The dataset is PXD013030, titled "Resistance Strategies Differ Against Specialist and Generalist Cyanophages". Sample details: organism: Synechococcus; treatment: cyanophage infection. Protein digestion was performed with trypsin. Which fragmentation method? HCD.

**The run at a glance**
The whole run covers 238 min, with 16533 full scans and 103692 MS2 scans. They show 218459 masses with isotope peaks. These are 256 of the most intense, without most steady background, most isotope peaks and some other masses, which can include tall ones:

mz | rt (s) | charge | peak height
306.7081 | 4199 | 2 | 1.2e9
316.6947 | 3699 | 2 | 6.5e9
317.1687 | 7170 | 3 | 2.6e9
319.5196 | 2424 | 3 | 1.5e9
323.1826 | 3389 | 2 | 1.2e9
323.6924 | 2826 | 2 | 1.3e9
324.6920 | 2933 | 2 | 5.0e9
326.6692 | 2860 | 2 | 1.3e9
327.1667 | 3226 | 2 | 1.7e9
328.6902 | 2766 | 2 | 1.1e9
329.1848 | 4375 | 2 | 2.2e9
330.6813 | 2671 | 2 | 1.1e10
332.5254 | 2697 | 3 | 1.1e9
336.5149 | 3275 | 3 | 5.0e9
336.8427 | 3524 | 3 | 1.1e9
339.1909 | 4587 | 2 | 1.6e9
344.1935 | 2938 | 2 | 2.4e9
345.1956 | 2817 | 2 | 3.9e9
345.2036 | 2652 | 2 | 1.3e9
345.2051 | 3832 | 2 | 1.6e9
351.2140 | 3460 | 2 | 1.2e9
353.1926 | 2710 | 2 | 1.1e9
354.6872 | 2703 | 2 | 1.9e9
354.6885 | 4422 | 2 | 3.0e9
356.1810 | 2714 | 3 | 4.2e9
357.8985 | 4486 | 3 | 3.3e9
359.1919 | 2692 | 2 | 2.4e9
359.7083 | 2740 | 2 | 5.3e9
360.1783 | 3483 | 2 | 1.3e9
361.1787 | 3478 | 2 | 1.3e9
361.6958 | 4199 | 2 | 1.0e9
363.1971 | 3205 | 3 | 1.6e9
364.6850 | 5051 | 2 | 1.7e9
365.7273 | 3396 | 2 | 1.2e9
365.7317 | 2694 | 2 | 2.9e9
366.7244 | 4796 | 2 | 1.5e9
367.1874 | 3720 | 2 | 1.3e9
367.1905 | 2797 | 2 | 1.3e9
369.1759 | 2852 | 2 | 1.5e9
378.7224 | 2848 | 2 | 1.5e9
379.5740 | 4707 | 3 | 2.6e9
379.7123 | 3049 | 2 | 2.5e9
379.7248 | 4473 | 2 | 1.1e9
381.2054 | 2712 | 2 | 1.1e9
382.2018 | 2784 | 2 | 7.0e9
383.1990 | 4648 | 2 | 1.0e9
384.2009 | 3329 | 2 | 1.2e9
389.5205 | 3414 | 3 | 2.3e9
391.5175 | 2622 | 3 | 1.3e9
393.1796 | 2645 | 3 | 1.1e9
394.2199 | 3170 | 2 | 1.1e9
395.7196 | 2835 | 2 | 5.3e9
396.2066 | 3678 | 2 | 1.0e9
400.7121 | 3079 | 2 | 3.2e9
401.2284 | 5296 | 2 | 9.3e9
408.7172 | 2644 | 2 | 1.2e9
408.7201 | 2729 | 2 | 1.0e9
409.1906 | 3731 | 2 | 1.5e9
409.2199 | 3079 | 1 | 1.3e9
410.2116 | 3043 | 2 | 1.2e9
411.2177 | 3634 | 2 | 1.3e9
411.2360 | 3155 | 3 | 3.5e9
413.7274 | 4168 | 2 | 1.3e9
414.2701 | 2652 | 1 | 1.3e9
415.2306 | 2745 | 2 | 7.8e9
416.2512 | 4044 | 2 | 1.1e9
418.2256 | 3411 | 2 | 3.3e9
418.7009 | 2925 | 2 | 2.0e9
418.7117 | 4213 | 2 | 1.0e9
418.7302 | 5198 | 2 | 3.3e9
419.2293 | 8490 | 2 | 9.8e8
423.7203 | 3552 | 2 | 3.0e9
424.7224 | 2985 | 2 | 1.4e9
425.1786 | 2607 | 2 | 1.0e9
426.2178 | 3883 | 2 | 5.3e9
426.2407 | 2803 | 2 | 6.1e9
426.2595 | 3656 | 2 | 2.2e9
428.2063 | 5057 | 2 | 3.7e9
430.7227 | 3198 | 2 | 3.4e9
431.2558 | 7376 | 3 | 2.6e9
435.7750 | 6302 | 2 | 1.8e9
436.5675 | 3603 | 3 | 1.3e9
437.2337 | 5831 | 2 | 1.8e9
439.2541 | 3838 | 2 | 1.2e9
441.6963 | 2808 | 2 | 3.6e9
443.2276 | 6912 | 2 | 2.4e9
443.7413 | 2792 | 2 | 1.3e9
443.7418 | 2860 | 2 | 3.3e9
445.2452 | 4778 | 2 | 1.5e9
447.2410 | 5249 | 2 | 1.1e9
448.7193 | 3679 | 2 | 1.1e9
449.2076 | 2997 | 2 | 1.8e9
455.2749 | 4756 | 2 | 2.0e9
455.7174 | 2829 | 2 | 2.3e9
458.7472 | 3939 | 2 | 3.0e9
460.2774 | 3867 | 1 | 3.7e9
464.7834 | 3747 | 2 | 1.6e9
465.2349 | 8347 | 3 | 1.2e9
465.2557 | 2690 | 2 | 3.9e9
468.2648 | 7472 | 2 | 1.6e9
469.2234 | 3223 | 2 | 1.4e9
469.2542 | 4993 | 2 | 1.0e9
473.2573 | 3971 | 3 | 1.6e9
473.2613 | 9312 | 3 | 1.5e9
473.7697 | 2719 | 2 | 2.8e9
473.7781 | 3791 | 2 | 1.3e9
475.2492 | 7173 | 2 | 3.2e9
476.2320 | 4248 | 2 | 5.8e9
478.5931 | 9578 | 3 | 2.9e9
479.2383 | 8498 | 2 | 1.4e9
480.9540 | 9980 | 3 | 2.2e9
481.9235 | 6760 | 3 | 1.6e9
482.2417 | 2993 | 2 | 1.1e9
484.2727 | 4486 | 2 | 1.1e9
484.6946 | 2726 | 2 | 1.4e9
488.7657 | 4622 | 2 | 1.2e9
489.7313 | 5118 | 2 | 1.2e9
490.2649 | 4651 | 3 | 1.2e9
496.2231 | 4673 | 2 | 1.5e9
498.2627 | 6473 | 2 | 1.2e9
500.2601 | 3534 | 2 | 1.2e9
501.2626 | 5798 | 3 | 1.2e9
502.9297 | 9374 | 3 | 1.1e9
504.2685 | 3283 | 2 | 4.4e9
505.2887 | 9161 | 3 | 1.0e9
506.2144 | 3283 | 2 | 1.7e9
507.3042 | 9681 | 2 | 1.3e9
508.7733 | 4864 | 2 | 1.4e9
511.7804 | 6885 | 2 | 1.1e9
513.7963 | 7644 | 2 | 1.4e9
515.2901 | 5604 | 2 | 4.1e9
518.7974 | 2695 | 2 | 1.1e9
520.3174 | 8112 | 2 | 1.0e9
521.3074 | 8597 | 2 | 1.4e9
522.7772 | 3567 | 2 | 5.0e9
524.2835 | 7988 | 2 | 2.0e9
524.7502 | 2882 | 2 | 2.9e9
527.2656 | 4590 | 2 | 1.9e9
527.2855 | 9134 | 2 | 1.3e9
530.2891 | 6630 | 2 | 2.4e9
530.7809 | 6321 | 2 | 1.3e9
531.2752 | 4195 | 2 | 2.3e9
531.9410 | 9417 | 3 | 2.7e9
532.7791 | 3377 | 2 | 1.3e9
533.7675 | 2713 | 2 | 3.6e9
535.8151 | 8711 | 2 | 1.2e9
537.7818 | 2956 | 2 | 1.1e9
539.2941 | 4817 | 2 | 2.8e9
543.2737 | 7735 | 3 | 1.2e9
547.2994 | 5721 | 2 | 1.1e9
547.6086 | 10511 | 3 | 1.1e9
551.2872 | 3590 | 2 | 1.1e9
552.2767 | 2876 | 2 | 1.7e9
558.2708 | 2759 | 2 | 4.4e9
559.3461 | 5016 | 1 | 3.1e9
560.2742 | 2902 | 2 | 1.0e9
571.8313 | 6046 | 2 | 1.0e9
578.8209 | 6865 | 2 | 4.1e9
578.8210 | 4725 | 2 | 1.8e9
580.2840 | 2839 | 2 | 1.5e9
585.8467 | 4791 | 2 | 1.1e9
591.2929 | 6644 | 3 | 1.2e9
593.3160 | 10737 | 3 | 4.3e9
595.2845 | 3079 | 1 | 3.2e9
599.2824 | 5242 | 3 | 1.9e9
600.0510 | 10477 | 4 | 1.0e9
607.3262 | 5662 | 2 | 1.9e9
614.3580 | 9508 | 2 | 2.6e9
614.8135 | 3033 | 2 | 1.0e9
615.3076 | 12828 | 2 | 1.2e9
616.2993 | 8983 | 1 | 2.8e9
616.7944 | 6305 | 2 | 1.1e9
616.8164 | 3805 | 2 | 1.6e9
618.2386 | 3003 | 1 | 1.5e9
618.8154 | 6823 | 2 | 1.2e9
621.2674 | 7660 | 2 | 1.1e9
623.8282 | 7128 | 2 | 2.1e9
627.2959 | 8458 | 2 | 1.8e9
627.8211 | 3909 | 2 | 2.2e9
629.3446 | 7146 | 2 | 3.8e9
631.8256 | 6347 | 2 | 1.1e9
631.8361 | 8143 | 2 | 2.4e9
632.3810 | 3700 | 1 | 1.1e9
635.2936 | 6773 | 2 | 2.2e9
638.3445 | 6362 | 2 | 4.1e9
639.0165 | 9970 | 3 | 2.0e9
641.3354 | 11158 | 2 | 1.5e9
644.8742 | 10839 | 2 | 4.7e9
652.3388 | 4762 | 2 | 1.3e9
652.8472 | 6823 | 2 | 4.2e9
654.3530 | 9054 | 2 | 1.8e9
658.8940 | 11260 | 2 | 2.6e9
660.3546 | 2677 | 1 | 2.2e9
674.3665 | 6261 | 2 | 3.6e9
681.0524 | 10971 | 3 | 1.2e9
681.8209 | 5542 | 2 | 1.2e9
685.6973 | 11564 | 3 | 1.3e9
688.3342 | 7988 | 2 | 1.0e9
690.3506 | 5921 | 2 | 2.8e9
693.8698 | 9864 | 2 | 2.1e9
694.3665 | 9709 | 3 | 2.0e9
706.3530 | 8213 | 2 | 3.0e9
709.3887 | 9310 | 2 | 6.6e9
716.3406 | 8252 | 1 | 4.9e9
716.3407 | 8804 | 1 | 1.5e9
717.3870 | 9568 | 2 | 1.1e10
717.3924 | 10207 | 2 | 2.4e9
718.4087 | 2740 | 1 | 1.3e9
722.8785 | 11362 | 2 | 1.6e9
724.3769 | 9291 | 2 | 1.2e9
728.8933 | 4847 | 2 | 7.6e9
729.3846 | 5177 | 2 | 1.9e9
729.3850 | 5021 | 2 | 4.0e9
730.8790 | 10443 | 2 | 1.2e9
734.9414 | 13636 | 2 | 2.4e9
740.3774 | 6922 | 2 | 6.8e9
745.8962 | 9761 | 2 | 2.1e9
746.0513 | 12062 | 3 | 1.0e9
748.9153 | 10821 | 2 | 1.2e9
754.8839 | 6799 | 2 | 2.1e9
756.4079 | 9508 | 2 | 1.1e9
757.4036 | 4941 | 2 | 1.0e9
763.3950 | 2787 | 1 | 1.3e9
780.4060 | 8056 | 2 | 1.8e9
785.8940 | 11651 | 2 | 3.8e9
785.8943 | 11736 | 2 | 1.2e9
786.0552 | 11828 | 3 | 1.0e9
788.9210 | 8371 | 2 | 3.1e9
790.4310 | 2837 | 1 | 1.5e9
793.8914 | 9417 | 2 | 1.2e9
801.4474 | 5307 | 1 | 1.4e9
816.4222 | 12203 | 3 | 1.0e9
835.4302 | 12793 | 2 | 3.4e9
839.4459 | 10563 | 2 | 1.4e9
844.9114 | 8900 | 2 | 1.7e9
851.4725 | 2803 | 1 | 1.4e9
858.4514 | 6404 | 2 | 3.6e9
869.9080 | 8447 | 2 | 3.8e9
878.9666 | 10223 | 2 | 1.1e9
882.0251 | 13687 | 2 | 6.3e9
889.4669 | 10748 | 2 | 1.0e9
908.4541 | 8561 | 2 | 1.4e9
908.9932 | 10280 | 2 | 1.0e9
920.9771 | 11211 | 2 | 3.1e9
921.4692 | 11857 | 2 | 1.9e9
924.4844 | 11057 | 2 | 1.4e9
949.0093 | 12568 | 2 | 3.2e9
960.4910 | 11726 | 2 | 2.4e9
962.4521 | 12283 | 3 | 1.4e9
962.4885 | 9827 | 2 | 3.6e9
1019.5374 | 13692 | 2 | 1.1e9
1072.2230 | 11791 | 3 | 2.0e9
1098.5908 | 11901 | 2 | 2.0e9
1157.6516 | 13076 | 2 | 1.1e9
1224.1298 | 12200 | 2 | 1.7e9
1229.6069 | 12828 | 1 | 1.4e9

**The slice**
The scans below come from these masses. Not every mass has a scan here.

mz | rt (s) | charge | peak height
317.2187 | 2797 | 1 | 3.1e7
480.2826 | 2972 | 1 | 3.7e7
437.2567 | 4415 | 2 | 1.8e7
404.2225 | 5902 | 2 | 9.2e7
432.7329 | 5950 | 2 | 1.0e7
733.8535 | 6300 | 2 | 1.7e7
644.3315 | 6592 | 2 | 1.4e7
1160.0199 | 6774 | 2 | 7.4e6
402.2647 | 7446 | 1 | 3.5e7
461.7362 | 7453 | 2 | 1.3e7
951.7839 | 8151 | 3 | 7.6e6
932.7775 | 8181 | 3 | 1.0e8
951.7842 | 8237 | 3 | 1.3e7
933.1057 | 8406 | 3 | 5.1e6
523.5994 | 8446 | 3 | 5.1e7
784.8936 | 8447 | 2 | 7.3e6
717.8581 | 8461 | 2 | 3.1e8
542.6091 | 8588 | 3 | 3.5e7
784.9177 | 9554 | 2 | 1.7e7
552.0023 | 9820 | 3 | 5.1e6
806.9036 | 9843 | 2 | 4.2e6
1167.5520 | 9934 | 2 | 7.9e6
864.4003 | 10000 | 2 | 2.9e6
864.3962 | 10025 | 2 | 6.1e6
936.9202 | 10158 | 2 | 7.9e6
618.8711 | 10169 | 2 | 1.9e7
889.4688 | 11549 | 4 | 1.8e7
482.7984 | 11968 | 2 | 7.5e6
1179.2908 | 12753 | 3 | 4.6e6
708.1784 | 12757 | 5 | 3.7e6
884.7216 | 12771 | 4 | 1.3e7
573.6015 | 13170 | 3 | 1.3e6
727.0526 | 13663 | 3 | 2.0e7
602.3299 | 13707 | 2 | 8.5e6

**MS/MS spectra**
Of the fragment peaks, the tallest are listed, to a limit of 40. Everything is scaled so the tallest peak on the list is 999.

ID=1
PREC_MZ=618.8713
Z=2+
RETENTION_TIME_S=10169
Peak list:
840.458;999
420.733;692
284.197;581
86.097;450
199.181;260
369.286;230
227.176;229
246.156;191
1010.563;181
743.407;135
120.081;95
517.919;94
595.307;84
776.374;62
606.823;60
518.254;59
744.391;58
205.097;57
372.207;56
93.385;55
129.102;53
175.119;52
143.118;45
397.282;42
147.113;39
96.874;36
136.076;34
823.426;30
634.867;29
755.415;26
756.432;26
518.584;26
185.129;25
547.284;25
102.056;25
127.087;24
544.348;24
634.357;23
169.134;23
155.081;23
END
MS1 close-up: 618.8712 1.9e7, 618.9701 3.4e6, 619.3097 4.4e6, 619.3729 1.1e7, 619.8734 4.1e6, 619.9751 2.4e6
Annotated peaks:
86.097 → immonium L/I
175.119 → y1
199.181 → a2
227.176 → b2
246.156 → y2
284.197 → b3
369.286 → a4
372.207 → y7^2
397.282 → b4
420.733 → y8^2
547.284 → y5
595.307 → internal PPVVSD
743.407 → y7
823.426 → y8-NH3
840.458 → y8
1010.563 → y10
Ranked matches:
1) LLGLPPVVSDAR [99%]

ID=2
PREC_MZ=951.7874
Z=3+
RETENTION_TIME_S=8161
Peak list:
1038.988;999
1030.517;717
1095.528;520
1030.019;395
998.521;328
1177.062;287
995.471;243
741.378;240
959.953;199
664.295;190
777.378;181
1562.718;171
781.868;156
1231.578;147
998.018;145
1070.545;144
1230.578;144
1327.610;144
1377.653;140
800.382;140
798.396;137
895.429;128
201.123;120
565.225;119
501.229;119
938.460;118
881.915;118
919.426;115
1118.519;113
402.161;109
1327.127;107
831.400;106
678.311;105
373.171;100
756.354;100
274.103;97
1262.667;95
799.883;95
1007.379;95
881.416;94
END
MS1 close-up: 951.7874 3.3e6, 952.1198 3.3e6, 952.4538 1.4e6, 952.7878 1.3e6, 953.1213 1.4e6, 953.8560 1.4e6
Annotated peaks:
201.123 → b2
274.103 → internal TGD
373.171 → b4
402.161 → internal TGDQ
501.229 → b5
664.295 → b6
741.378 → y7
777.378 → b7
781.868 → y14^2
831.400 → y15^2
895.429 → y16^2
959.953 → y17^2
995.471 → y18^2
1038.988 → y19^2
1070.545 → y10
1095.528 → y20^2
1177.062 → y21^2
1230.578 → y11
1231.578 → y11 13C
1377.653 → y12
1562.718 → y14
Ranked matches:
1) VTGDQYISAEQVNAFC(cam)GSK(cam)PEPEAAK [55%]
2) VTGDQYISAEQVNAFC(cam)GSKPEPE(cam)AAK [5%]
3) VTGDQYISAEQVNAFC(cam)GSKPE(cam)PEAAK [5%]
4) something unlisted [35%]
The doubt is over which residue is modified.

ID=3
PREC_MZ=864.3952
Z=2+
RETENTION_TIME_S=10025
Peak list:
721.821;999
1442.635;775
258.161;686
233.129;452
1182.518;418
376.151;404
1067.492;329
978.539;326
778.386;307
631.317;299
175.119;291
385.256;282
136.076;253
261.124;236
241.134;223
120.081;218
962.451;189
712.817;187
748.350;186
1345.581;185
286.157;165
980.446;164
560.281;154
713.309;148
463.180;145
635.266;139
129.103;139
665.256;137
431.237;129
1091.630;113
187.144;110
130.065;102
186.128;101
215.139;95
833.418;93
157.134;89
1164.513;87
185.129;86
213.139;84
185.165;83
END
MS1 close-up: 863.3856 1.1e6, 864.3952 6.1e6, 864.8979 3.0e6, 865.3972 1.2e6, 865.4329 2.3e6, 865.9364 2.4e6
Annotated peaks:
120.081 → immonium F
136.076 → immonium Y
175.119 → y1
233.129 → internal PY-CO
258.161 → a2
261.124 → internal PY
286.157 → b2
376.151 → internal PYD
431.237 → y3
463.180 → internal PYDS
560.281 → y4
631.317 → y5
665.256 → internal PYDSW(ox)
712.817 → y11-H2O^2
713.309 → y11-NH3^2
721.821 → y11^2
778.386 → y6
962.451 → y7-H2O
1067.492 → y8
1164.513 → y9-H2O
1182.518 → y9
1345.581 → y10
1442.635 → y11
Ranked matches:
1) WVPYDSW(ox)FAEQQR [75%]
2) something unlisted [25%]

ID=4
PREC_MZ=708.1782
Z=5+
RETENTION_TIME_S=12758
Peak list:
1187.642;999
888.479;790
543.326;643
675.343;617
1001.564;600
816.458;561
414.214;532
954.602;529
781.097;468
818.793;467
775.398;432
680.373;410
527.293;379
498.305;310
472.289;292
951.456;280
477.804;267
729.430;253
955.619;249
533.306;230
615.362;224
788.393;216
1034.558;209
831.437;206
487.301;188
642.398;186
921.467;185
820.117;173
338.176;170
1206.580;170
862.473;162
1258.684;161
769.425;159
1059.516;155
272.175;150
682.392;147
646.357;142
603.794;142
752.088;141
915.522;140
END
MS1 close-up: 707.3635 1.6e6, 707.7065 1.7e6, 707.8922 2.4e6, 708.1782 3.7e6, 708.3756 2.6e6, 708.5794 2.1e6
Annotated peaks:
477.804 → y9^2
752.088 → y22^3
781.097 → y23^3
788.393 → b7
818.793 → y24^3
862.473 → y25^3
951.456 → b8
954.602 → y9
Ranked matches:
1) VVQEAFNYMLSDAAQDKAPSLGFVPLKGDILAK at M+1 [90%]

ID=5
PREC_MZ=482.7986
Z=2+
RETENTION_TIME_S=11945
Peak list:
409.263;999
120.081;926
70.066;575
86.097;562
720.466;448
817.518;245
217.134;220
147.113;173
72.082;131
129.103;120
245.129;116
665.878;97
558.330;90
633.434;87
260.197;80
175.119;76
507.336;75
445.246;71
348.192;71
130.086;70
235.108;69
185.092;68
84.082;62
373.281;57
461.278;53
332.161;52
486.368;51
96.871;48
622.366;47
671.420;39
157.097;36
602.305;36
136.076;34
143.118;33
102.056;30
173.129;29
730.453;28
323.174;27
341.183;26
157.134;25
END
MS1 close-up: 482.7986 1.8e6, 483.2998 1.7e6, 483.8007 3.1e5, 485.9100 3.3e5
Annotated peaks:
70.066 → immonium P
84.082 → immonium K-NH3
86.097 → immonium L/I
120.081 → immonium F
129.103 → y1-H2O
130.086 → y1-NH3
147.113 → y1
157.097 → internal PS-CO
185.092 → internal PS
217.134 → a2
235.108 → internal SF
245.129 → b2
260.197 → y2
332.161 → b3
348.192 → internal SFL
373.281 → y3
409.263 → y7^2
445.246 → internal PSFL
461.278 → internal SFLL
486.368 → y4
558.330 → internal PSFLL
633.434 → y5
720.466 → y6
817.518 → y7
Ranked matches:
1) FPSFLLLK [99%]

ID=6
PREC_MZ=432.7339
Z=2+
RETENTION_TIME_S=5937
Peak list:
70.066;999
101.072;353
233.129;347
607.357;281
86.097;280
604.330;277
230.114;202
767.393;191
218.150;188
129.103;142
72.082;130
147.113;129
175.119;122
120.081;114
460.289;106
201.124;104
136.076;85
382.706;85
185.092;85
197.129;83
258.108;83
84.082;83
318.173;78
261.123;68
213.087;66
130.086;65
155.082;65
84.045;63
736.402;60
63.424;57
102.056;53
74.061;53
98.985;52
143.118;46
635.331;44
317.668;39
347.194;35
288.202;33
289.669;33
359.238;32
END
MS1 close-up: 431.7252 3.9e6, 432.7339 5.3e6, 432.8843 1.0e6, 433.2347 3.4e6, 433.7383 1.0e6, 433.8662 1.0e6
Annotated peaks:
74.061 → immonium T
84.045 → immonium E-H2O
86.097 → immonium L/I
101.072 → a1
102.056 → immonium E
120.081 → immonium F
175.119 → y1
230.114 → a2
258.108 → b2
359.238 → y3
460.289 → y4
607.357 → y5
736.402 → y6
Ranked matches:
1) (cam)-AEFTLAR [85%]
2) something unlisted [15%]

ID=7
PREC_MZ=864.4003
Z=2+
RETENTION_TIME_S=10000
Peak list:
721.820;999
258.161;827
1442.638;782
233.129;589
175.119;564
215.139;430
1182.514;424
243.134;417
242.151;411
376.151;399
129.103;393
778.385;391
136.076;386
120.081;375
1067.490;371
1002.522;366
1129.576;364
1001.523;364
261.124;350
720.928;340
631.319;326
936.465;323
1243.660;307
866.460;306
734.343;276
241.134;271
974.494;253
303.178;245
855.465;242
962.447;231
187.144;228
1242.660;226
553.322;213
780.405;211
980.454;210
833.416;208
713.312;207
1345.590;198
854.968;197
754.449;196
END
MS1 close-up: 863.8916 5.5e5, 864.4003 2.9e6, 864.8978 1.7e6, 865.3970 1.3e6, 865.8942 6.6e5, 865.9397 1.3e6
Annotated peaks:
120.081 → immonium F
136.076 → immonium Y
175.119 → y1
233.129 → internal PY-CO
258.161 → a2
261.124 → internal PY
303.178 → y2
376.151 → internal PYD
631.319 → y5
713.312 → y11-NH3^2
721.820 → y11^2
778.385 → y6
962.447 → y7-H2O
980.454 → y7
1067.490 → y8
1182.514 → y9
1345.590 → y10
1442.638 → y11
Ranked matches:
1) WVPYDSW(ox)FAEQQR [90%]

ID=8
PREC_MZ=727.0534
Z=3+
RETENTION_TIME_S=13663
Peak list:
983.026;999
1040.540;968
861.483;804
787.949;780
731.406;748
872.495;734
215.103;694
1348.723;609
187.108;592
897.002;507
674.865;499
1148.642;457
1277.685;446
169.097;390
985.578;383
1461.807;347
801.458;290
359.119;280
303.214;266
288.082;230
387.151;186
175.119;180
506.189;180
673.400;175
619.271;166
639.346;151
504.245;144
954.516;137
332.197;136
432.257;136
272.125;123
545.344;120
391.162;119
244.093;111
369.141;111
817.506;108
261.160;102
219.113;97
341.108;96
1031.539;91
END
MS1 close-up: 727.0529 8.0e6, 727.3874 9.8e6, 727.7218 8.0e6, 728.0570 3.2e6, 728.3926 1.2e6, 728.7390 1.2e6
Annotated peaks:
175.119 → y1
187.108 → a2
215.103 → b2
219.113 → internal AF
244.093 → internal GDA
261.160 → internal FL
272.125 → b3
288.082 → internal DGD
303.214 → y2
332.197 → internal AFL
359.119 → internal DGDA
369.141 → b4-H2O
387.151 → b4
391.162 → internal GDAF
432.257 → y3
545.344 → y4
639.346 → y10^2
673.400 → y5
674.865 → y11^2
731.406 → y12^2
787.949 → y13^2
801.458 → y6
861.483 → y14^2
872.495 → y7
897.002 → y15^2
954.516 → y16^2
983.026 → y17^2
985.578 → y8
1031.539 → y18-H2O^2
1040.540 → y18^2
1148.642 → y9
1277.685 → y10
1348.723 → y11
1461.807 → y12
Ranked matches:
1) VDGDAFLLAEYIAQQLEKR [99%]

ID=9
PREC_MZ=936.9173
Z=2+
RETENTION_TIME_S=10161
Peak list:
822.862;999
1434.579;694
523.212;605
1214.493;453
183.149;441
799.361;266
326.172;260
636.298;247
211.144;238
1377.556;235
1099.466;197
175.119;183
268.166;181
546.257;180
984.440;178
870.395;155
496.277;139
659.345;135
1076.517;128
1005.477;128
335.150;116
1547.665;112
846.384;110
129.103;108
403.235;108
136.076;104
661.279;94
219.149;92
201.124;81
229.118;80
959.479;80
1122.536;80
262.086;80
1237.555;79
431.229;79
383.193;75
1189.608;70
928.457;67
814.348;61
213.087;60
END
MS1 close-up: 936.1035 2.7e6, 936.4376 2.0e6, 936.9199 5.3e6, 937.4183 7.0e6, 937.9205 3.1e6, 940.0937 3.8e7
Annotated peaks:
136.076 → immonium Y
175.119 → y1
183.149 → internal PL-CO
201.124 → a2
211.144 → internal PL
213.087 → internal DP
229.118 → b2
268.166 → internal PLG
326.172 → b3
335.150 → y2
383.193 → internal DPLG
431.229 → internal PLGY
496.277 → b5
523.212 → y4
546.257 → internal PLGYD
636.298 → y5
659.345 → b6
661.279 → internal PLGYDD
799.361 → y6
814.348 → y14-NH3^2
822.862 → y14^2
870.395 → y7
984.440 → y8
1099.466 → y9
1214.493 → y10
1377.556 → y11
1434.579 → y12
1547.665 → y13
Ranked matches:
1) LDPLGYDDNAYIGMC(cam)R [99%]

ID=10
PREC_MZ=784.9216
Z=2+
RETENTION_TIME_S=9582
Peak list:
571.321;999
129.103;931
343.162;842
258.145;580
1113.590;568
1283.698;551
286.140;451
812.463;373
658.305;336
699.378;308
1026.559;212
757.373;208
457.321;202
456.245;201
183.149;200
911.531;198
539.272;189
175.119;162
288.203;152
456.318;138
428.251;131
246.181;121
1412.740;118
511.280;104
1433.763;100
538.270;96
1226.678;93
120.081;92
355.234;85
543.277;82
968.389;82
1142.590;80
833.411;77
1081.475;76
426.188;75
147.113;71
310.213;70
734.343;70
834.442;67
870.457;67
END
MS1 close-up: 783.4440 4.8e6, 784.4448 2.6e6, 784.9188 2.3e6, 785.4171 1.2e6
Annotated peaks:
129.103 → a1
175.119 → y1
258.145 → a2
286.140 → b2
288.203 → y2
343.162 → b3
428.251 → a4
456.245 → b4
543.277 → b5
571.321 → y5
658.305 → b6
699.378 → y6
757.373 → b7
812.463 → y7
870.457 → b8
911.531 → y8
1026.559 → y9
1113.590 → y10
1226.678 → y11
1283.698 → y12
1412.740 → y13
Ranked matches:
1) (cam)-VEGLSDVLQPGEIR [85%]
2) something unlisted [15%]

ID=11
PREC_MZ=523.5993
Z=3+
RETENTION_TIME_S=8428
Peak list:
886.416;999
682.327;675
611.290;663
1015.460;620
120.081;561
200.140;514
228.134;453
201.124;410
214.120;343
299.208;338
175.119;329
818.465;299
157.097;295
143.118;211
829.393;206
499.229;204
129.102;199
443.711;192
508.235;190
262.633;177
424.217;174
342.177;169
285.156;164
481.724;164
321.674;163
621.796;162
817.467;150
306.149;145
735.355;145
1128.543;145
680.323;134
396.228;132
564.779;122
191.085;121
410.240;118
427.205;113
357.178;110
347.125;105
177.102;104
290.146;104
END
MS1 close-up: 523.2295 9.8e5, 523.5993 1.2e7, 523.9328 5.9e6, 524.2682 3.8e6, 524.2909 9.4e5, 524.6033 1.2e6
Annotated peaks:
120.081 → immonium F
129.102 → a2
157.097 → b2
175.119 → y1
200.140 → internal LN-CO
214.120 → b3
228.134 → internal LN
262.633 → y4^2
285.156 → internal GLN
290.146 → y2
306.149 → y5^2
342.177 → internal GGLN
357.178 → internal NLE
424.217 → b5-NH3
427.205 → y3
443.711 → y8^2
499.229 → y9-H2O^2
508.235 → y9^2
564.779 → y10^2
611.290 → y5
621.796 → y11^2
682.327 → y6
735.355 → y14^2
829.393 → y7
886.416 → y8
1015.460 → y9
1128.543 → y10
Ranked matches:
1) VGGLNLEGFASPHDR [99%]

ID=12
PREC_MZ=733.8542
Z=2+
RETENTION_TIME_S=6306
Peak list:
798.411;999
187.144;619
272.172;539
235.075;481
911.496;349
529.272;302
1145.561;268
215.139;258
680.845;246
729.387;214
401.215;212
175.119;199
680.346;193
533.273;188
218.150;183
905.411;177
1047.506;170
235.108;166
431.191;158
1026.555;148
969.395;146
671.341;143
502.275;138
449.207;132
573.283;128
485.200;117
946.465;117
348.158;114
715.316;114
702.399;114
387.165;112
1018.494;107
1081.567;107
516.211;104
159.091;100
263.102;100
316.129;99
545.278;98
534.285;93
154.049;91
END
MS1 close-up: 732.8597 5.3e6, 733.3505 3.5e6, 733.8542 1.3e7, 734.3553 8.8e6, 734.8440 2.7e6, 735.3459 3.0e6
Annotated peaks: -
Ranked matches: no peptide assigned

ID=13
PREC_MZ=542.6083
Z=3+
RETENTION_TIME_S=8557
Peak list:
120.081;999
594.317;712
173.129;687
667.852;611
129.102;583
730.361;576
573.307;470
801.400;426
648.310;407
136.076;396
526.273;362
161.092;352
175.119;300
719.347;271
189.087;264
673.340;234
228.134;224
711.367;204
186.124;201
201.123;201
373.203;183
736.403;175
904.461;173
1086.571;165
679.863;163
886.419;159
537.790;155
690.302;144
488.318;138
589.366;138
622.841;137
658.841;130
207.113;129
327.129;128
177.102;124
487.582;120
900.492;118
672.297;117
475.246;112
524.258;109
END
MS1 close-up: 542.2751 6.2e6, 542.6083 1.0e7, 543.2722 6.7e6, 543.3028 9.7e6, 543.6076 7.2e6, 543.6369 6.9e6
Annotated peaks:
120.081 → immonium F
129.102 → a1
175.119 → y1
186.124 → a2
228.134 → internal GGL
524.258 → y4
594.317 → b6-NH3
886.419 → y8
Ranked matches:
1) (cam)-VGGLNLEGFASPHDR [30%]
2) something unlisted [70%]

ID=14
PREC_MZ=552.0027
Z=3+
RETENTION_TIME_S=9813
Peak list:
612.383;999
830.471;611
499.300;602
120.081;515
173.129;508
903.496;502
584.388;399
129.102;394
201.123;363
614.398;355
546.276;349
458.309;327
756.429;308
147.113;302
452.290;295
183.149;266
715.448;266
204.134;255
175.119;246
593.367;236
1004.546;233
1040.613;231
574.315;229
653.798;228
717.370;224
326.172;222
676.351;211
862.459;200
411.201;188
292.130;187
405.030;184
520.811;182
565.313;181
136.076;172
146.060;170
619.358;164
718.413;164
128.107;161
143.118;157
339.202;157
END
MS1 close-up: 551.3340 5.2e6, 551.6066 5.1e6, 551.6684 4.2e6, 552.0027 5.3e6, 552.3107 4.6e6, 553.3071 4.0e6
Annotated peaks:
175.119 → y1
326.172 → internal PID
339.202 → internal QIP
452.290 → internal LQIP
458.309 → y4
499.300 → b4
520.811 → y10^2
584.388 → a5
612.383 → b5
614.398 → y6
715.448 → y7
830.471 → y8
1040.613 → y10
Ranked matches:
1) RTLQIPIDTGVVALR at M+2 [99%]

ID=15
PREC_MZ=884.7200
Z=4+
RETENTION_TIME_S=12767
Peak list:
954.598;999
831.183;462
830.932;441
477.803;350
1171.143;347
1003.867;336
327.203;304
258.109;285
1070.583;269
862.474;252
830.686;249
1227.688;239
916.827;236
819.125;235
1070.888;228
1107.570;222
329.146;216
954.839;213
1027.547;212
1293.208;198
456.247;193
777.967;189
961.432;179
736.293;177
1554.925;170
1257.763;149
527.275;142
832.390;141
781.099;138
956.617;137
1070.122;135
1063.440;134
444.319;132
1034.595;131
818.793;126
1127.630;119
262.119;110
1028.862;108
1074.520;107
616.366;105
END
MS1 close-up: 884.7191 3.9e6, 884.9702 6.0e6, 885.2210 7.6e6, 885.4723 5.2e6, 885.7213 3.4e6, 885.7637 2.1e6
Annotated peaks:
258.109 → internal QE
262.119 → internal FN
327.203 → b3
329.146 → internal QEA
444.319 → y4
456.247 → b4
477.803 → y9^2
616.366 → y6
777.967 → y15^2
781.099 → y23^3
818.793 → y24^3
819.125 → y24^3 13C
862.474 → y25^3
916.827 → y26^3
954.598 → y9
954.839 → y27^3
1003.867 → y28^3
1027.547 → y29^3
1034.595 → y20^2
1070.122 → y21^2
1127.630 → y22^2
1171.143 → y23^2
1227.688 → y24^2
1257.763 → y12
1293.208 → y25^2
1554.925 → y15
Ranked matches:
1) VVQEAFNYMLSDAAQDKAPSLGFVPLKGDILAK [99%]

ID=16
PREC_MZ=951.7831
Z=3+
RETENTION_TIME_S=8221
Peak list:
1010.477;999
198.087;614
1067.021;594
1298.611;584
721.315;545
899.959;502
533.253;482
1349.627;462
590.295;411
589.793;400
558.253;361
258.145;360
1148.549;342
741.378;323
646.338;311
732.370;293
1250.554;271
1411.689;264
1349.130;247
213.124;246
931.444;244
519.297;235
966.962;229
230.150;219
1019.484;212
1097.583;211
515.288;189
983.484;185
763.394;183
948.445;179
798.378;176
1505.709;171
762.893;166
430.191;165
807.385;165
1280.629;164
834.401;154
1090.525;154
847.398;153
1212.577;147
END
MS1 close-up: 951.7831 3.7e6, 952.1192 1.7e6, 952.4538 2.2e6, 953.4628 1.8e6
Annotated peaks:
230.150 → a2
258.145 → b2
430.191 → b4
515.288 → y5
558.253 → b5
721.315 → b6
741.378 → y7
834.401 → b7
931.444 → y17^2
966.962 → y18^2
1010.477 → y19^2
1067.021 → y20^2
1148.549 → y21^2
1212.577 → y22^2
1298.611 → y24^2
1349.130 → y25^2
1349.627 → y25^2 13C
1505.709 → y14
Ranked matches:
1) (cam)-VTGDQYISAEQVNAFC(cam)GSKPEPEAAK [35%]
2) something unlisted [65%]

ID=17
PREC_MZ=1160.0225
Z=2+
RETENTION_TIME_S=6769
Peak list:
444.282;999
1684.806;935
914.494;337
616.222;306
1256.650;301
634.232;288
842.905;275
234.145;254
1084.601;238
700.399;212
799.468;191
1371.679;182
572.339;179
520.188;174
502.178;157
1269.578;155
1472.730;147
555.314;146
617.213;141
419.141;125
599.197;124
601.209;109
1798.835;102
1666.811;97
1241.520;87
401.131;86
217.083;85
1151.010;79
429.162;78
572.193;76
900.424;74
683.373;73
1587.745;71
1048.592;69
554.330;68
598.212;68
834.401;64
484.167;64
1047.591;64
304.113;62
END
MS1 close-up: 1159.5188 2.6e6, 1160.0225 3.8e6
Annotated peaks: -
Ranked matches: unknown
Several fragments fit a peptide of similar m/z: SDTDTNPDTDGDGIDVQQPISK (2+), giving y2 234.145, b3 304.113, b4 419.141, y4 444.282, b5 520.188, y5 572.339, b6 634.232, y6 700.399, y7 799.468, y8 914.494, y10 1084.601, y12 1256.650, y13 1371.679, y14 1472.730, y15 1587.745, y16 1684.806, y17 1798.835

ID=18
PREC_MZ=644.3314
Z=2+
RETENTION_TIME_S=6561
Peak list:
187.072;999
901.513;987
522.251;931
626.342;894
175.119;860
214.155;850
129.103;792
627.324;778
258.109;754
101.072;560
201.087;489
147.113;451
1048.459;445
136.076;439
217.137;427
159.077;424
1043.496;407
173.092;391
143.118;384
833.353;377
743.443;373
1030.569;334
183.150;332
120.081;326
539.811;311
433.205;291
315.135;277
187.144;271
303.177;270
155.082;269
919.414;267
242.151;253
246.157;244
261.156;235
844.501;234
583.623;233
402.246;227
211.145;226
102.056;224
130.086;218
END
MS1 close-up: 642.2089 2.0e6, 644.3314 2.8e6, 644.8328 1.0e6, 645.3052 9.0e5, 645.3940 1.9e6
Annotated peaks:
101.072 → immonium Q
102.056 → immonium E
159.077 → a2
175.119 → y1
187.072 → b2
258.109 → b3
303.177 → y2
402.246 → y3
743.443 → y6
901.513 → y8
Ranked matches:
1) DAAEGTVELVQR [99%]

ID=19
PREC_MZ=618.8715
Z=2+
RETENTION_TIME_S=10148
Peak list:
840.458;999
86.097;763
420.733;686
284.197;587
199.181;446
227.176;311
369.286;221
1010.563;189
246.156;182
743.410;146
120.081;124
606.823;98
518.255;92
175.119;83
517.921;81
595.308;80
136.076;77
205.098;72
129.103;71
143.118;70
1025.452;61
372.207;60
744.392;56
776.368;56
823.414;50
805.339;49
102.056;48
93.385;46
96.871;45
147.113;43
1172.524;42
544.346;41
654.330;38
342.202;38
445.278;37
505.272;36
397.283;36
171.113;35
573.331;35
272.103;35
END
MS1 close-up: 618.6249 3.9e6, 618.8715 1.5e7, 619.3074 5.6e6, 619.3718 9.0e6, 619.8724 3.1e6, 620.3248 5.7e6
The same precursor as scan 1 and at about the same time. Shared peaks include that scan's b4, y1, y2, y7, y7^2, y8, y8^2 and y10.
Annotated peaks:
86.097 → immonium L/I
143.118 → internal LG-CO
171.113 → internal LG
175.119 → y1
199.181 → a2
227.176 → b2
246.156 → y2
284.197 → b3
369.286 → a4
372.207 → y7^2
397.283 → b4
420.733 → y8^2
595.308 → internal PPVVSD
743.410 → y7
840.458 → y8
1010.563 → y10
Ranked matches:
1) LLGLPPVVSDAR [99%]

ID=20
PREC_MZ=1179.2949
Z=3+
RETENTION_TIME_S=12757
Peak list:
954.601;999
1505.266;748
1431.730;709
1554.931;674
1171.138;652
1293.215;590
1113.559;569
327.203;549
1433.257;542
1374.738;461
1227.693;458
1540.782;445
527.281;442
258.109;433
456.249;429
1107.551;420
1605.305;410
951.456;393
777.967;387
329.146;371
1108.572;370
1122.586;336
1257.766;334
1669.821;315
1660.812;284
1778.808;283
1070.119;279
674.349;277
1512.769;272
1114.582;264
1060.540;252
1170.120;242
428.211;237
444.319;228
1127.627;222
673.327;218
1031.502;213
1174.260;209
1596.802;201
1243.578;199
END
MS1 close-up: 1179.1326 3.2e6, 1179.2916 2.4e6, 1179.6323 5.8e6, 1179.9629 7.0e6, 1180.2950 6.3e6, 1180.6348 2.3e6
Same neutral mass as scan 15, at another charge and at about the same time. Recurring here: that scan's y12, y15, y15^2, y21^2, y22^2, y23^2, y24^2 and y25^2.
Annotated peaks:
258.109 → internal QE
327.203 → b3
329.146 → internal QEA
444.319 → y4
456.249 → b4
527.281 → b5
674.349 → b6
777.967 → y15^2
951.456 → b8
954.601 → y9
1031.502 → b19-NH3^2
1070.119 → y21^2
1127.627 → y22^2
1171.138 → y23^2
1227.693 → y24^2
1257.766 → y12
1293.215 → y25^2
1374.738 → y26^2
1431.730 → y27^2
1505.266 → y28^2
1540.782 → y29^2
1554.931 → y15
1596.802 → y30-NH3^2
1605.305 → y30^2
Ranked matches:
1) VVQEAFNYMLSDAAQDKAPSLGFVPLKGDILAK [90%]

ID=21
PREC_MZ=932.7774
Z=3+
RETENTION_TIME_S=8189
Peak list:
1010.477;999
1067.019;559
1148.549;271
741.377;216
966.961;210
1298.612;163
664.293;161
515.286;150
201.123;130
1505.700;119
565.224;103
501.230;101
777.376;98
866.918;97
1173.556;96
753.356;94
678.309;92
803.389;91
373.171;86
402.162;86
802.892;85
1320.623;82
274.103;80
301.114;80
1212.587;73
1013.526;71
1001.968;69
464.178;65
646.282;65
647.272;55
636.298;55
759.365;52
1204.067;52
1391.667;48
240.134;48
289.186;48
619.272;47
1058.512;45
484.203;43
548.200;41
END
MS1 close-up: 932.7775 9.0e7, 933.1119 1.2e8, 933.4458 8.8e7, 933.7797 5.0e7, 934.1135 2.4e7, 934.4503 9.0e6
Annotated peaks:
201.123 → b2
240.134 → b3-H2O
274.103 → internal TGD
289.186 → y3
301.114 → internal GDQ
373.171 → b4
402.162 → internal TGDQ
464.178 → internal GDQY
484.203 → b5-NH3
501.230 → b5
515.286 → y5
636.298 → a6
646.282 → b6-H2O
647.272 → b6-NH3
664.293 → b6
741.377 → y7
753.356 → y14^2
759.365 → b7-H2O
777.376 → b7
802.892 → y15^2
803.389 → y15^2 13C
866.918 → y16^2
966.961 → y18^2
1001.968 → y19-NH3^2
1010.477 → y19^2
1013.526 → y10
1058.512 → y20-NH3^2
1067.019 → y20^2
1148.549 → y21^2
1173.556 → y11
1204.067 → y22-NH3^2
1212.587 → y22^2
1298.612 → y24^2
1320.623 → y12
1391.667 → y13
1505.700 → y14
Ranked matches:
1) VTGDQYISAEQVNAFC(cam)GSKPEPEAAK [99%]

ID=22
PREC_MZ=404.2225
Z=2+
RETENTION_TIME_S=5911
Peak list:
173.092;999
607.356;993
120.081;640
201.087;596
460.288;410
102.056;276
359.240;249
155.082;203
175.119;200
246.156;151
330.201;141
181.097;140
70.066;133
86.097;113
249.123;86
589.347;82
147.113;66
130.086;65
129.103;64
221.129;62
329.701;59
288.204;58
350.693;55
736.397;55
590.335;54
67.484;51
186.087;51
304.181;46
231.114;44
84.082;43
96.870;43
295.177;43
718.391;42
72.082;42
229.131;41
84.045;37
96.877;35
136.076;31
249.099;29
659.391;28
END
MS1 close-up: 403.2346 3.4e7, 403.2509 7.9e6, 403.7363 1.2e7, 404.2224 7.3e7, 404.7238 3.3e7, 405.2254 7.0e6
Relative to scan 6, the neutral mass is about 57.02 Da lighter. Recurring here: that scan's y1, y3, y4, y5 and y6. Shifted by that mass: scan 6's b2 to 201.087.
Annotated peaks:
84.045 → immonium E-H2O
86.097 → immonium L/I
102.056 → immonium E
120.081 → immonium F
173.092 → a2
175.119 → y1
201.087 → b2
221.129 → internal FT-CO
229.131 → y2-NH3
231.114 → internal FT-H2O
246.156 → y2
249.123 → internal FT
295.177 → y5-H2O^2
304.181 → y5^2
359.240 → y3
460.288 → y4
589.347 → y5-H2O
590.335 → y5-NH3
607.356 → y5
718.391 → y6-H2O
736.397 → y6
Ranked matches:
1) AEFTLAR [99%]

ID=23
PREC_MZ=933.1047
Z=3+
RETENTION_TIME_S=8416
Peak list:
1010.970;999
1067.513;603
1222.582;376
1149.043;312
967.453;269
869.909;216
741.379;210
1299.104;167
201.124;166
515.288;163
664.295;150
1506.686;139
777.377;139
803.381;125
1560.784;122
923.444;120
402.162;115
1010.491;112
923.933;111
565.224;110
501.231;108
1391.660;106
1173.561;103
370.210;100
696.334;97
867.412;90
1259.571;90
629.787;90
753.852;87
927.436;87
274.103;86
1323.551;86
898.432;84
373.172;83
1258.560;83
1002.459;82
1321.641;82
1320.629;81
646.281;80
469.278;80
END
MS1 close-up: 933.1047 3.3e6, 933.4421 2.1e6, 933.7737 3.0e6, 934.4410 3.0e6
Compared with scan 21, the neutral mass is about 0.98 Da heavier. The peaks in common include that scan's b5, b6, b7, y5, y7, y11, y12 and y13. Shifted by that mass, divided by the ion's charge: that scan's y14 to 1506.686, y14^2 to 753.852, y15^2 to 803.381, y16^2 to 867.412, y18^2 to 967.453.
Annotated peaks:
201.124 → b2
274.103 → internal TGD
370.210 → internal GSKP
373.172 → b4
402.162 → internal TGDQ
501.231 → b5
515.288 → y5
646.281 → b6-H2O
664.295 → b6
696.334 → y13^2
741.379 → y7
753.852 → y14^2
777.377 → b7
803.381 → y15^2
867.412 → y16^2
927.436 → prec-NH3^3
967.453 → y18^2
1002.459 → y19-NH3^2
1010.970 → y19^2
1067.513 → y20^2
1149.043 → y21^2
1173.561 → y11
1299.104 → y24^2
1320.629 → y12
1321.641 → y12 13C
1391.660 → y13
1506.686 → y14
Ranked matches:
1) VTGDQYISAEQVN(deam)AFC(cam)GSKPEPEAAK [99%]

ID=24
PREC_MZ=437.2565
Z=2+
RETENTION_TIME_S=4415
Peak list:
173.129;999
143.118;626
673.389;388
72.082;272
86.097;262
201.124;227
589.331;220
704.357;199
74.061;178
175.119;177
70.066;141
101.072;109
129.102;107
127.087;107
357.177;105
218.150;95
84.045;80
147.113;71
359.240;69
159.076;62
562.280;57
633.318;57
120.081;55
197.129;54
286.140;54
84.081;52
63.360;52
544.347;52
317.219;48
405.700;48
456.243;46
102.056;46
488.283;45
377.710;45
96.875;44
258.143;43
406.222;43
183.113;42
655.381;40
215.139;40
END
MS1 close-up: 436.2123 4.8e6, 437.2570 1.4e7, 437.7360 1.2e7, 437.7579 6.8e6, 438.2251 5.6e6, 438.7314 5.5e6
Annotated peaks:
72.082 → immonium V
74.061 → a1
84.045 → immonium E-H2O
84.081 → immonium K-NH3
86.097 → immonium L/I
102.056 → immonium E
129.102 → y1-H2O
147.113 → y1
173.129 → a2
183.113 → b2-H2O
201.124 → b2
218.150 → y2
317.219 → y3
357.177 → internal ENL
456.243 → internal VENL
544.347 → y5
655.381 → y6-H2O
673.389 → y6
Ranked matches:
1) TVENLVAK [99%]

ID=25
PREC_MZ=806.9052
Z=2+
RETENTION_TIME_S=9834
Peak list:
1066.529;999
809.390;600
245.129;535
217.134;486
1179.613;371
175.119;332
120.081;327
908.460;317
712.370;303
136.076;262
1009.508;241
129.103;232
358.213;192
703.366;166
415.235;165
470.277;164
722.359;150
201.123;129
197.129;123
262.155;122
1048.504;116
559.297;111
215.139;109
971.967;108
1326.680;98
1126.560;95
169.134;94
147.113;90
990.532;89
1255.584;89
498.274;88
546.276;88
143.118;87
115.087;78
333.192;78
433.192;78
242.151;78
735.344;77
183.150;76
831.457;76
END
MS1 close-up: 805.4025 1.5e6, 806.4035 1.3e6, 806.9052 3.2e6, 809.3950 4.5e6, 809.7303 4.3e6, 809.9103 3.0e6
Annotated peaks:
120.081 → immonium F
136.076 → immonium Y
175.119 → y1
201.123 → internal TV
217.134 → internal PF-CO
245.129 → internal PF
358.213 → internal PFL
415.235 → internal PFLG
433.192 → b4
546.276 → b5
559.297 → y5
703.366 → y13-H2O^2
712.370 → y13^2
722.359 → y6
809.390 → y7
908.460 → y8
1009.508 → y9
1066.529 → y10
1179.613 → y11
1326.680 → y12
Ranked matches:
1) GMPFLGTVSYNAQAR at M+1 [99%]

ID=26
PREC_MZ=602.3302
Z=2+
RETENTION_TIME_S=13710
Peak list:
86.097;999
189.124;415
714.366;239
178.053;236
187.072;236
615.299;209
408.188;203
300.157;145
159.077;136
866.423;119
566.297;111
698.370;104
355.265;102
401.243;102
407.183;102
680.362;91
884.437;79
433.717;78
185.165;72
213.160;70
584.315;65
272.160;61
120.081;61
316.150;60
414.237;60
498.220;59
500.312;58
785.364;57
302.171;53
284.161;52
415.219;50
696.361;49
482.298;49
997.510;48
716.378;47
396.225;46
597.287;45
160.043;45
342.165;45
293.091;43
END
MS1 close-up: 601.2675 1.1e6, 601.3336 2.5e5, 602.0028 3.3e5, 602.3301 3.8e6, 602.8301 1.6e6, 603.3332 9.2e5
Annotated peaks:
86.097 → immonium L/I
159.077 → a2
185.165 → internal LV-CO
187.072 → b2
189.124 → y2
213.160 → internal LV
272.160 → a3
284.161 → internal STL-H2O
300.157 → b3
302.171 → internal STL
316.150 → internal SEV
401.243 → internal VSTL
415.219 → internal SEVV
498.220 → b5-H2O
597.287 → b6-H2O
615.299 → b6
696.361 → b7-H2O
714.366 → b7
884.437 → b9-H2O
Ranked matches:
1) DAISEVVSTLVA [85%]
2) something unlisted [15%]

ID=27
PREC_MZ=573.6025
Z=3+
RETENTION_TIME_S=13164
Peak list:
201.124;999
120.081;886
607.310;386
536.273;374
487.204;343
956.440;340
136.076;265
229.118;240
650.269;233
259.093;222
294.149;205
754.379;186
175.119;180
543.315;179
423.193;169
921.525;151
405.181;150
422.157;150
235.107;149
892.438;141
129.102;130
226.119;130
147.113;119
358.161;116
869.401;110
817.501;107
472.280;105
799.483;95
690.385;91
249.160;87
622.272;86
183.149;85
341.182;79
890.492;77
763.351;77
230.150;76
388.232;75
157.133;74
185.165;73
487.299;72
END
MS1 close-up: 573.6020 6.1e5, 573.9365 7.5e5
Annotated peaks:
120.081 → immonium F
129.102 → y1-H2O
136.076 → immonium Y
147.113 → y1
201.124 → a2
229.118 → b2
230.150 → y2-CH4SO
259.093 → internal EE
294.149 → y2
358.161 → b3
405.181 → y3-H2O
422.157 → internal EEY
423.193 → y3
472.280 → y4-CH4SO
487.204 → b4
536.273 → y4
543.315 → y5-CH4SO
607.310 → y5
622.272 → a5
650.269 → b5
690.385 → y6-CH4SO
754.379 → y6
763.351 → b6
869.401 → y7
892.438 → y8-CH4SO
956.440 → y8
Ranked matches:
1) DIEEYISDFALEM(ox)K [99%]

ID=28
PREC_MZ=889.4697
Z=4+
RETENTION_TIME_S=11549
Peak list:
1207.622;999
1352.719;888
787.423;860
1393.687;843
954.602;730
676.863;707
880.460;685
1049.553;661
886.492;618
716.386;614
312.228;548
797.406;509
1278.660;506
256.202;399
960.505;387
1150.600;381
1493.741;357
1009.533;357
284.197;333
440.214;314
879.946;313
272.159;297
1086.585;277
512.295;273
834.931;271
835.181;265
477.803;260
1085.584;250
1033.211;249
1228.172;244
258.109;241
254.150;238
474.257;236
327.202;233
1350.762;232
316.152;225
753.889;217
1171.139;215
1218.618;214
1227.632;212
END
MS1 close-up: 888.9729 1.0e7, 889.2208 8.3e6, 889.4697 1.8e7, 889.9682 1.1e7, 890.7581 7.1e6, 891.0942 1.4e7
Annotated peaks:
327.202 → b3
477.803 → y9^2
954.602 → y9
1171.139 → y23^2
Ranked matches:
1) VVQEAFNYM(ox)LSDAAQDKAPSLGFVPLKGDILAK at M+3 [55%]
2) VVQEAFN(deam)YM(ox)LSDAAQDKAPSLGFVPLKGDILAK at M+2 [5%]
3) something unlisted [40%]
Deamidation and a 13C precursor both add about 1 Da.

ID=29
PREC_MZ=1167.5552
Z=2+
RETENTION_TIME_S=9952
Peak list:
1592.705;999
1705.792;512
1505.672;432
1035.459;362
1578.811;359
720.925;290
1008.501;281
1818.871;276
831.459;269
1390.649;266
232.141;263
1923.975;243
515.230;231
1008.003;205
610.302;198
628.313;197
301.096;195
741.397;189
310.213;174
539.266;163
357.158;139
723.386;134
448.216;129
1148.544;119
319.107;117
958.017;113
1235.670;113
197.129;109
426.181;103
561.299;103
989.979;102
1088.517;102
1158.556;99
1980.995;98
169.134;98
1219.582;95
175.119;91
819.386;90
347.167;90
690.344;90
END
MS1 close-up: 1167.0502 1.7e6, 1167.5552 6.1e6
Annotated peaks:
169.134 → internal PV-CO
175.119 → y1
197.129 → internal PV
232.141 → y2
301.096 → b3-H2O
310.213 → internal PVL
319.107 → b3
347.167 → y3
357.158 → internal C(cam)PV
448.216 → y4
515.230 → b5
561.299 → y5
628.313 → b6
690.344 → y6
723.386 → b7-H2O
741.397 → b7
819.386 → y7
1008.003 → y19^2
1008.501 → y19^2 13C
1035.459 → y9
1148.544 → y10
1219.582 → y11
1390.649 → y13
1505.672 → y14
1592.705 → y15
1705.792 → y16
1818.871 → y17
Ranked matches:
1) ASC(cam)PVLLSN(deam)GNAISEEELTDGR at M+1 [90%]

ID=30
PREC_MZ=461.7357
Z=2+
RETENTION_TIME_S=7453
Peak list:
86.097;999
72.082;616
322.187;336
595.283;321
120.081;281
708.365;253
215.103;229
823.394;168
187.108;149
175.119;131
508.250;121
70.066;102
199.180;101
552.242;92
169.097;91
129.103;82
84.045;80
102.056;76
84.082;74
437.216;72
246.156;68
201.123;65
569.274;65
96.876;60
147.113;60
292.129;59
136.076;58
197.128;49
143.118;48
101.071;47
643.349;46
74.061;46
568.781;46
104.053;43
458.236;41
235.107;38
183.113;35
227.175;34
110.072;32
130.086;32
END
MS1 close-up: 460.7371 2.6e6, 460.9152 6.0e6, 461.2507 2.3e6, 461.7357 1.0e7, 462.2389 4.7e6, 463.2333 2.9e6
Annotated peaks:
72.082 → immonium V
86.097 → immonium L/I
120.081 → immonium F
175.119 → y1
183.113 → internal LS-H2O
187.108 → a2
201.123 → internal LS
215.103 → b2
322.187 → y2
437.216 → y3
508.250 → y4
595.283 → y5
708.365 → y6
823.394 → y7
Ranked matches:
1) VDLSADFR [99%]

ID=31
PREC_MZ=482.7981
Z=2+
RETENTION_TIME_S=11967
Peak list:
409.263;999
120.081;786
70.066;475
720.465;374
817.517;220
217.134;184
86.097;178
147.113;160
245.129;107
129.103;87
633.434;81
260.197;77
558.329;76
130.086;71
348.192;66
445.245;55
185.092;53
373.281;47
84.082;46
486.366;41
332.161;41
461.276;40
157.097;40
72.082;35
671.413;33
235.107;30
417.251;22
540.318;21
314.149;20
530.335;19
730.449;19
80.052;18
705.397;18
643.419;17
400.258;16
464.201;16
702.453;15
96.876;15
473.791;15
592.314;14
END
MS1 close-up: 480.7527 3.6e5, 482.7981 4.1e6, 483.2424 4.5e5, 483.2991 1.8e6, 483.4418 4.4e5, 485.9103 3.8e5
Same precursor as scan 5 and at about the same time. The peaks in common include scan 5's y1, y2, y3, y4, y5, y6, y7 and y7^2.
Annotated peaks:
70.066 → immonium P
84.082 → immonium K-NH3
86.097 → immonium L/I
120.081 → immonium F
129.103 → y1-H2O
130.086 → y1-NH3
147.113 → y1
157.097 → internal PS-CO
185.092 → internal PS
217.134 → a2
235.107 → internal SF
245.129 → b2
260.197 → y2
314.149 → b3-H2O
332.161 → b3
348.192 → internal SFL
373.281 → y3
400.258 → y7-H2O^2
409.263 → y7^2
445.245 → internal PSFL
461.276 → internal SFLL
473.791 → prec-H2O^2
486.366 → y4
558.329 → internal PSFLL
592.314 → b5
633.434 → y5
671.413 → internal PSFLLL
702.453 → y6-H2O
705.397 → b6
720.465 → y6
817.517 → y7
Ranked matches:
1) FPSFLLLK [99%]

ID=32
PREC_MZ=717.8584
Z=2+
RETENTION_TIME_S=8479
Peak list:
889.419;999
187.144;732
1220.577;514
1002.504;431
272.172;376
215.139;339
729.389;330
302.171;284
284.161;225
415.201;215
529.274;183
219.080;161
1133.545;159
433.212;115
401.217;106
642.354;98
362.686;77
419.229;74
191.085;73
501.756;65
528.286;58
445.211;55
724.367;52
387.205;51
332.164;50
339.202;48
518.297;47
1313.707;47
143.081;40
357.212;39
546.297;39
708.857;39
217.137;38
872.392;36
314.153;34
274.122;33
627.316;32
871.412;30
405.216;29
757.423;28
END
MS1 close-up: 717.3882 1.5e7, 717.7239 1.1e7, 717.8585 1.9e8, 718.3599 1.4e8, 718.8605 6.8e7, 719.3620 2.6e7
Annotated peaks:
187.144 → a2
191.085 → internal SM-CO
215.139 → b2
219.080 → internal SM
272.172 → y2
274.122 → internal IC(cam)
284.161 → b3-H2O
302.171 → b3
314.153 → internal LSM-H2O
332.164 → internal LSM
401.217 → y3
405.216 → a4
415.201 → b4-H2O
433.212 → b4
445.211 → y7^2
501.756 → y8^2
518.297 → a5
528.286 → b5-H2O
529.274 → y4
546.297 → b5
642.354 → y5
708.857 → prec-H2O^2
729.389 → y6
871.412 → y7-H2O
872.392 → y7-NH3
889.419 → y7
1002.504 → y8
1133.545 → y9
1220.577 → y10
Ranked matches:
1) TLSMIC(cam)SIQEPR [99%]

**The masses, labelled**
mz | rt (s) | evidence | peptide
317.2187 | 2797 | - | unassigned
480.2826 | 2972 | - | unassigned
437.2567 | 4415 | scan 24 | TVENLVAK
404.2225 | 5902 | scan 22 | AEFTLAR
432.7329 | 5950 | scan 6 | (cam)-AEFTLAR
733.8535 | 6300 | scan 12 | unassigned
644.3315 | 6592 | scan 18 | DAAEGTVELVQR
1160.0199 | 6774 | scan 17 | unassigned
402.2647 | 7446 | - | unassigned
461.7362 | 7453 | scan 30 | VDLSADFR
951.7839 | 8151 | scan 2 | VTGDQYISAEQVNAFC(cam)GSK(cam)PEPEAAK (uncertain)
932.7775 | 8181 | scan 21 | VTGDQYISAEQVNAFC(cam)GSKPEPEAAK
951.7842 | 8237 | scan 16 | (cam)-VTGDQYISAEQVNAFC(cam)GSKPEPEAAK (only a guess)
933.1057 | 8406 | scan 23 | VTGDQYISAEQVN(deam)AFC(cam)GSKPEPEAAK
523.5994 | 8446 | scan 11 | VGGLNLEGFASPHDR
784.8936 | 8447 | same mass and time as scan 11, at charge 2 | VGGLNLEGFASPHDR
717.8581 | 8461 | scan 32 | TLSMIC(cam)SIQEPR
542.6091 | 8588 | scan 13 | (cam)-VGGLNLEGFASPHDR (only a guess)
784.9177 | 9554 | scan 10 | (cam)-VEGLSDVLQPGEIR
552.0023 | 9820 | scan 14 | RTLQIPIDTGVVALR at M+2
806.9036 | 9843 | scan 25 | GMPFLGTVSYNAQAR at M+1
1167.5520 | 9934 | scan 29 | ASC(cam)PVLLSN(deam)GNAISEEELTDGR at M+1
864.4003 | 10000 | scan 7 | WVPYDSW(ox)FAEQQR
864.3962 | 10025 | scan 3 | WVPYDSW(ox)FAEQQR (uncertain)
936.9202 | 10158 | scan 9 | LDPLGYDDNAYIGMC(cam)R
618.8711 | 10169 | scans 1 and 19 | LLGLPPVVSDAR
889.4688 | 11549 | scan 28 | VVQEAFNYM(ox)LSDAAQDKAPSLGFVPLKGDILAK at M+3 (uncertain)
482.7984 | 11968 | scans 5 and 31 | FPSFLLLK
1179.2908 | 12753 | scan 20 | VVQEAFNYMLSDAAQDKAPSLGFVPLKGDILAK
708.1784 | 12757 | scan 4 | VVQEAFNYMLSDAAQDKAPSLGFVPLKGDILAK at M+1
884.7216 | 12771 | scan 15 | VVQEAFNYMLSDAAQDKAPSLGFVPLKGDILAK
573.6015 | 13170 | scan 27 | DIEEYISDFALEM(ox)K
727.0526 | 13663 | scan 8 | VDGDAFLLAEYIAQQLEKR
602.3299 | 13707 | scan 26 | DAISEVVSTLVA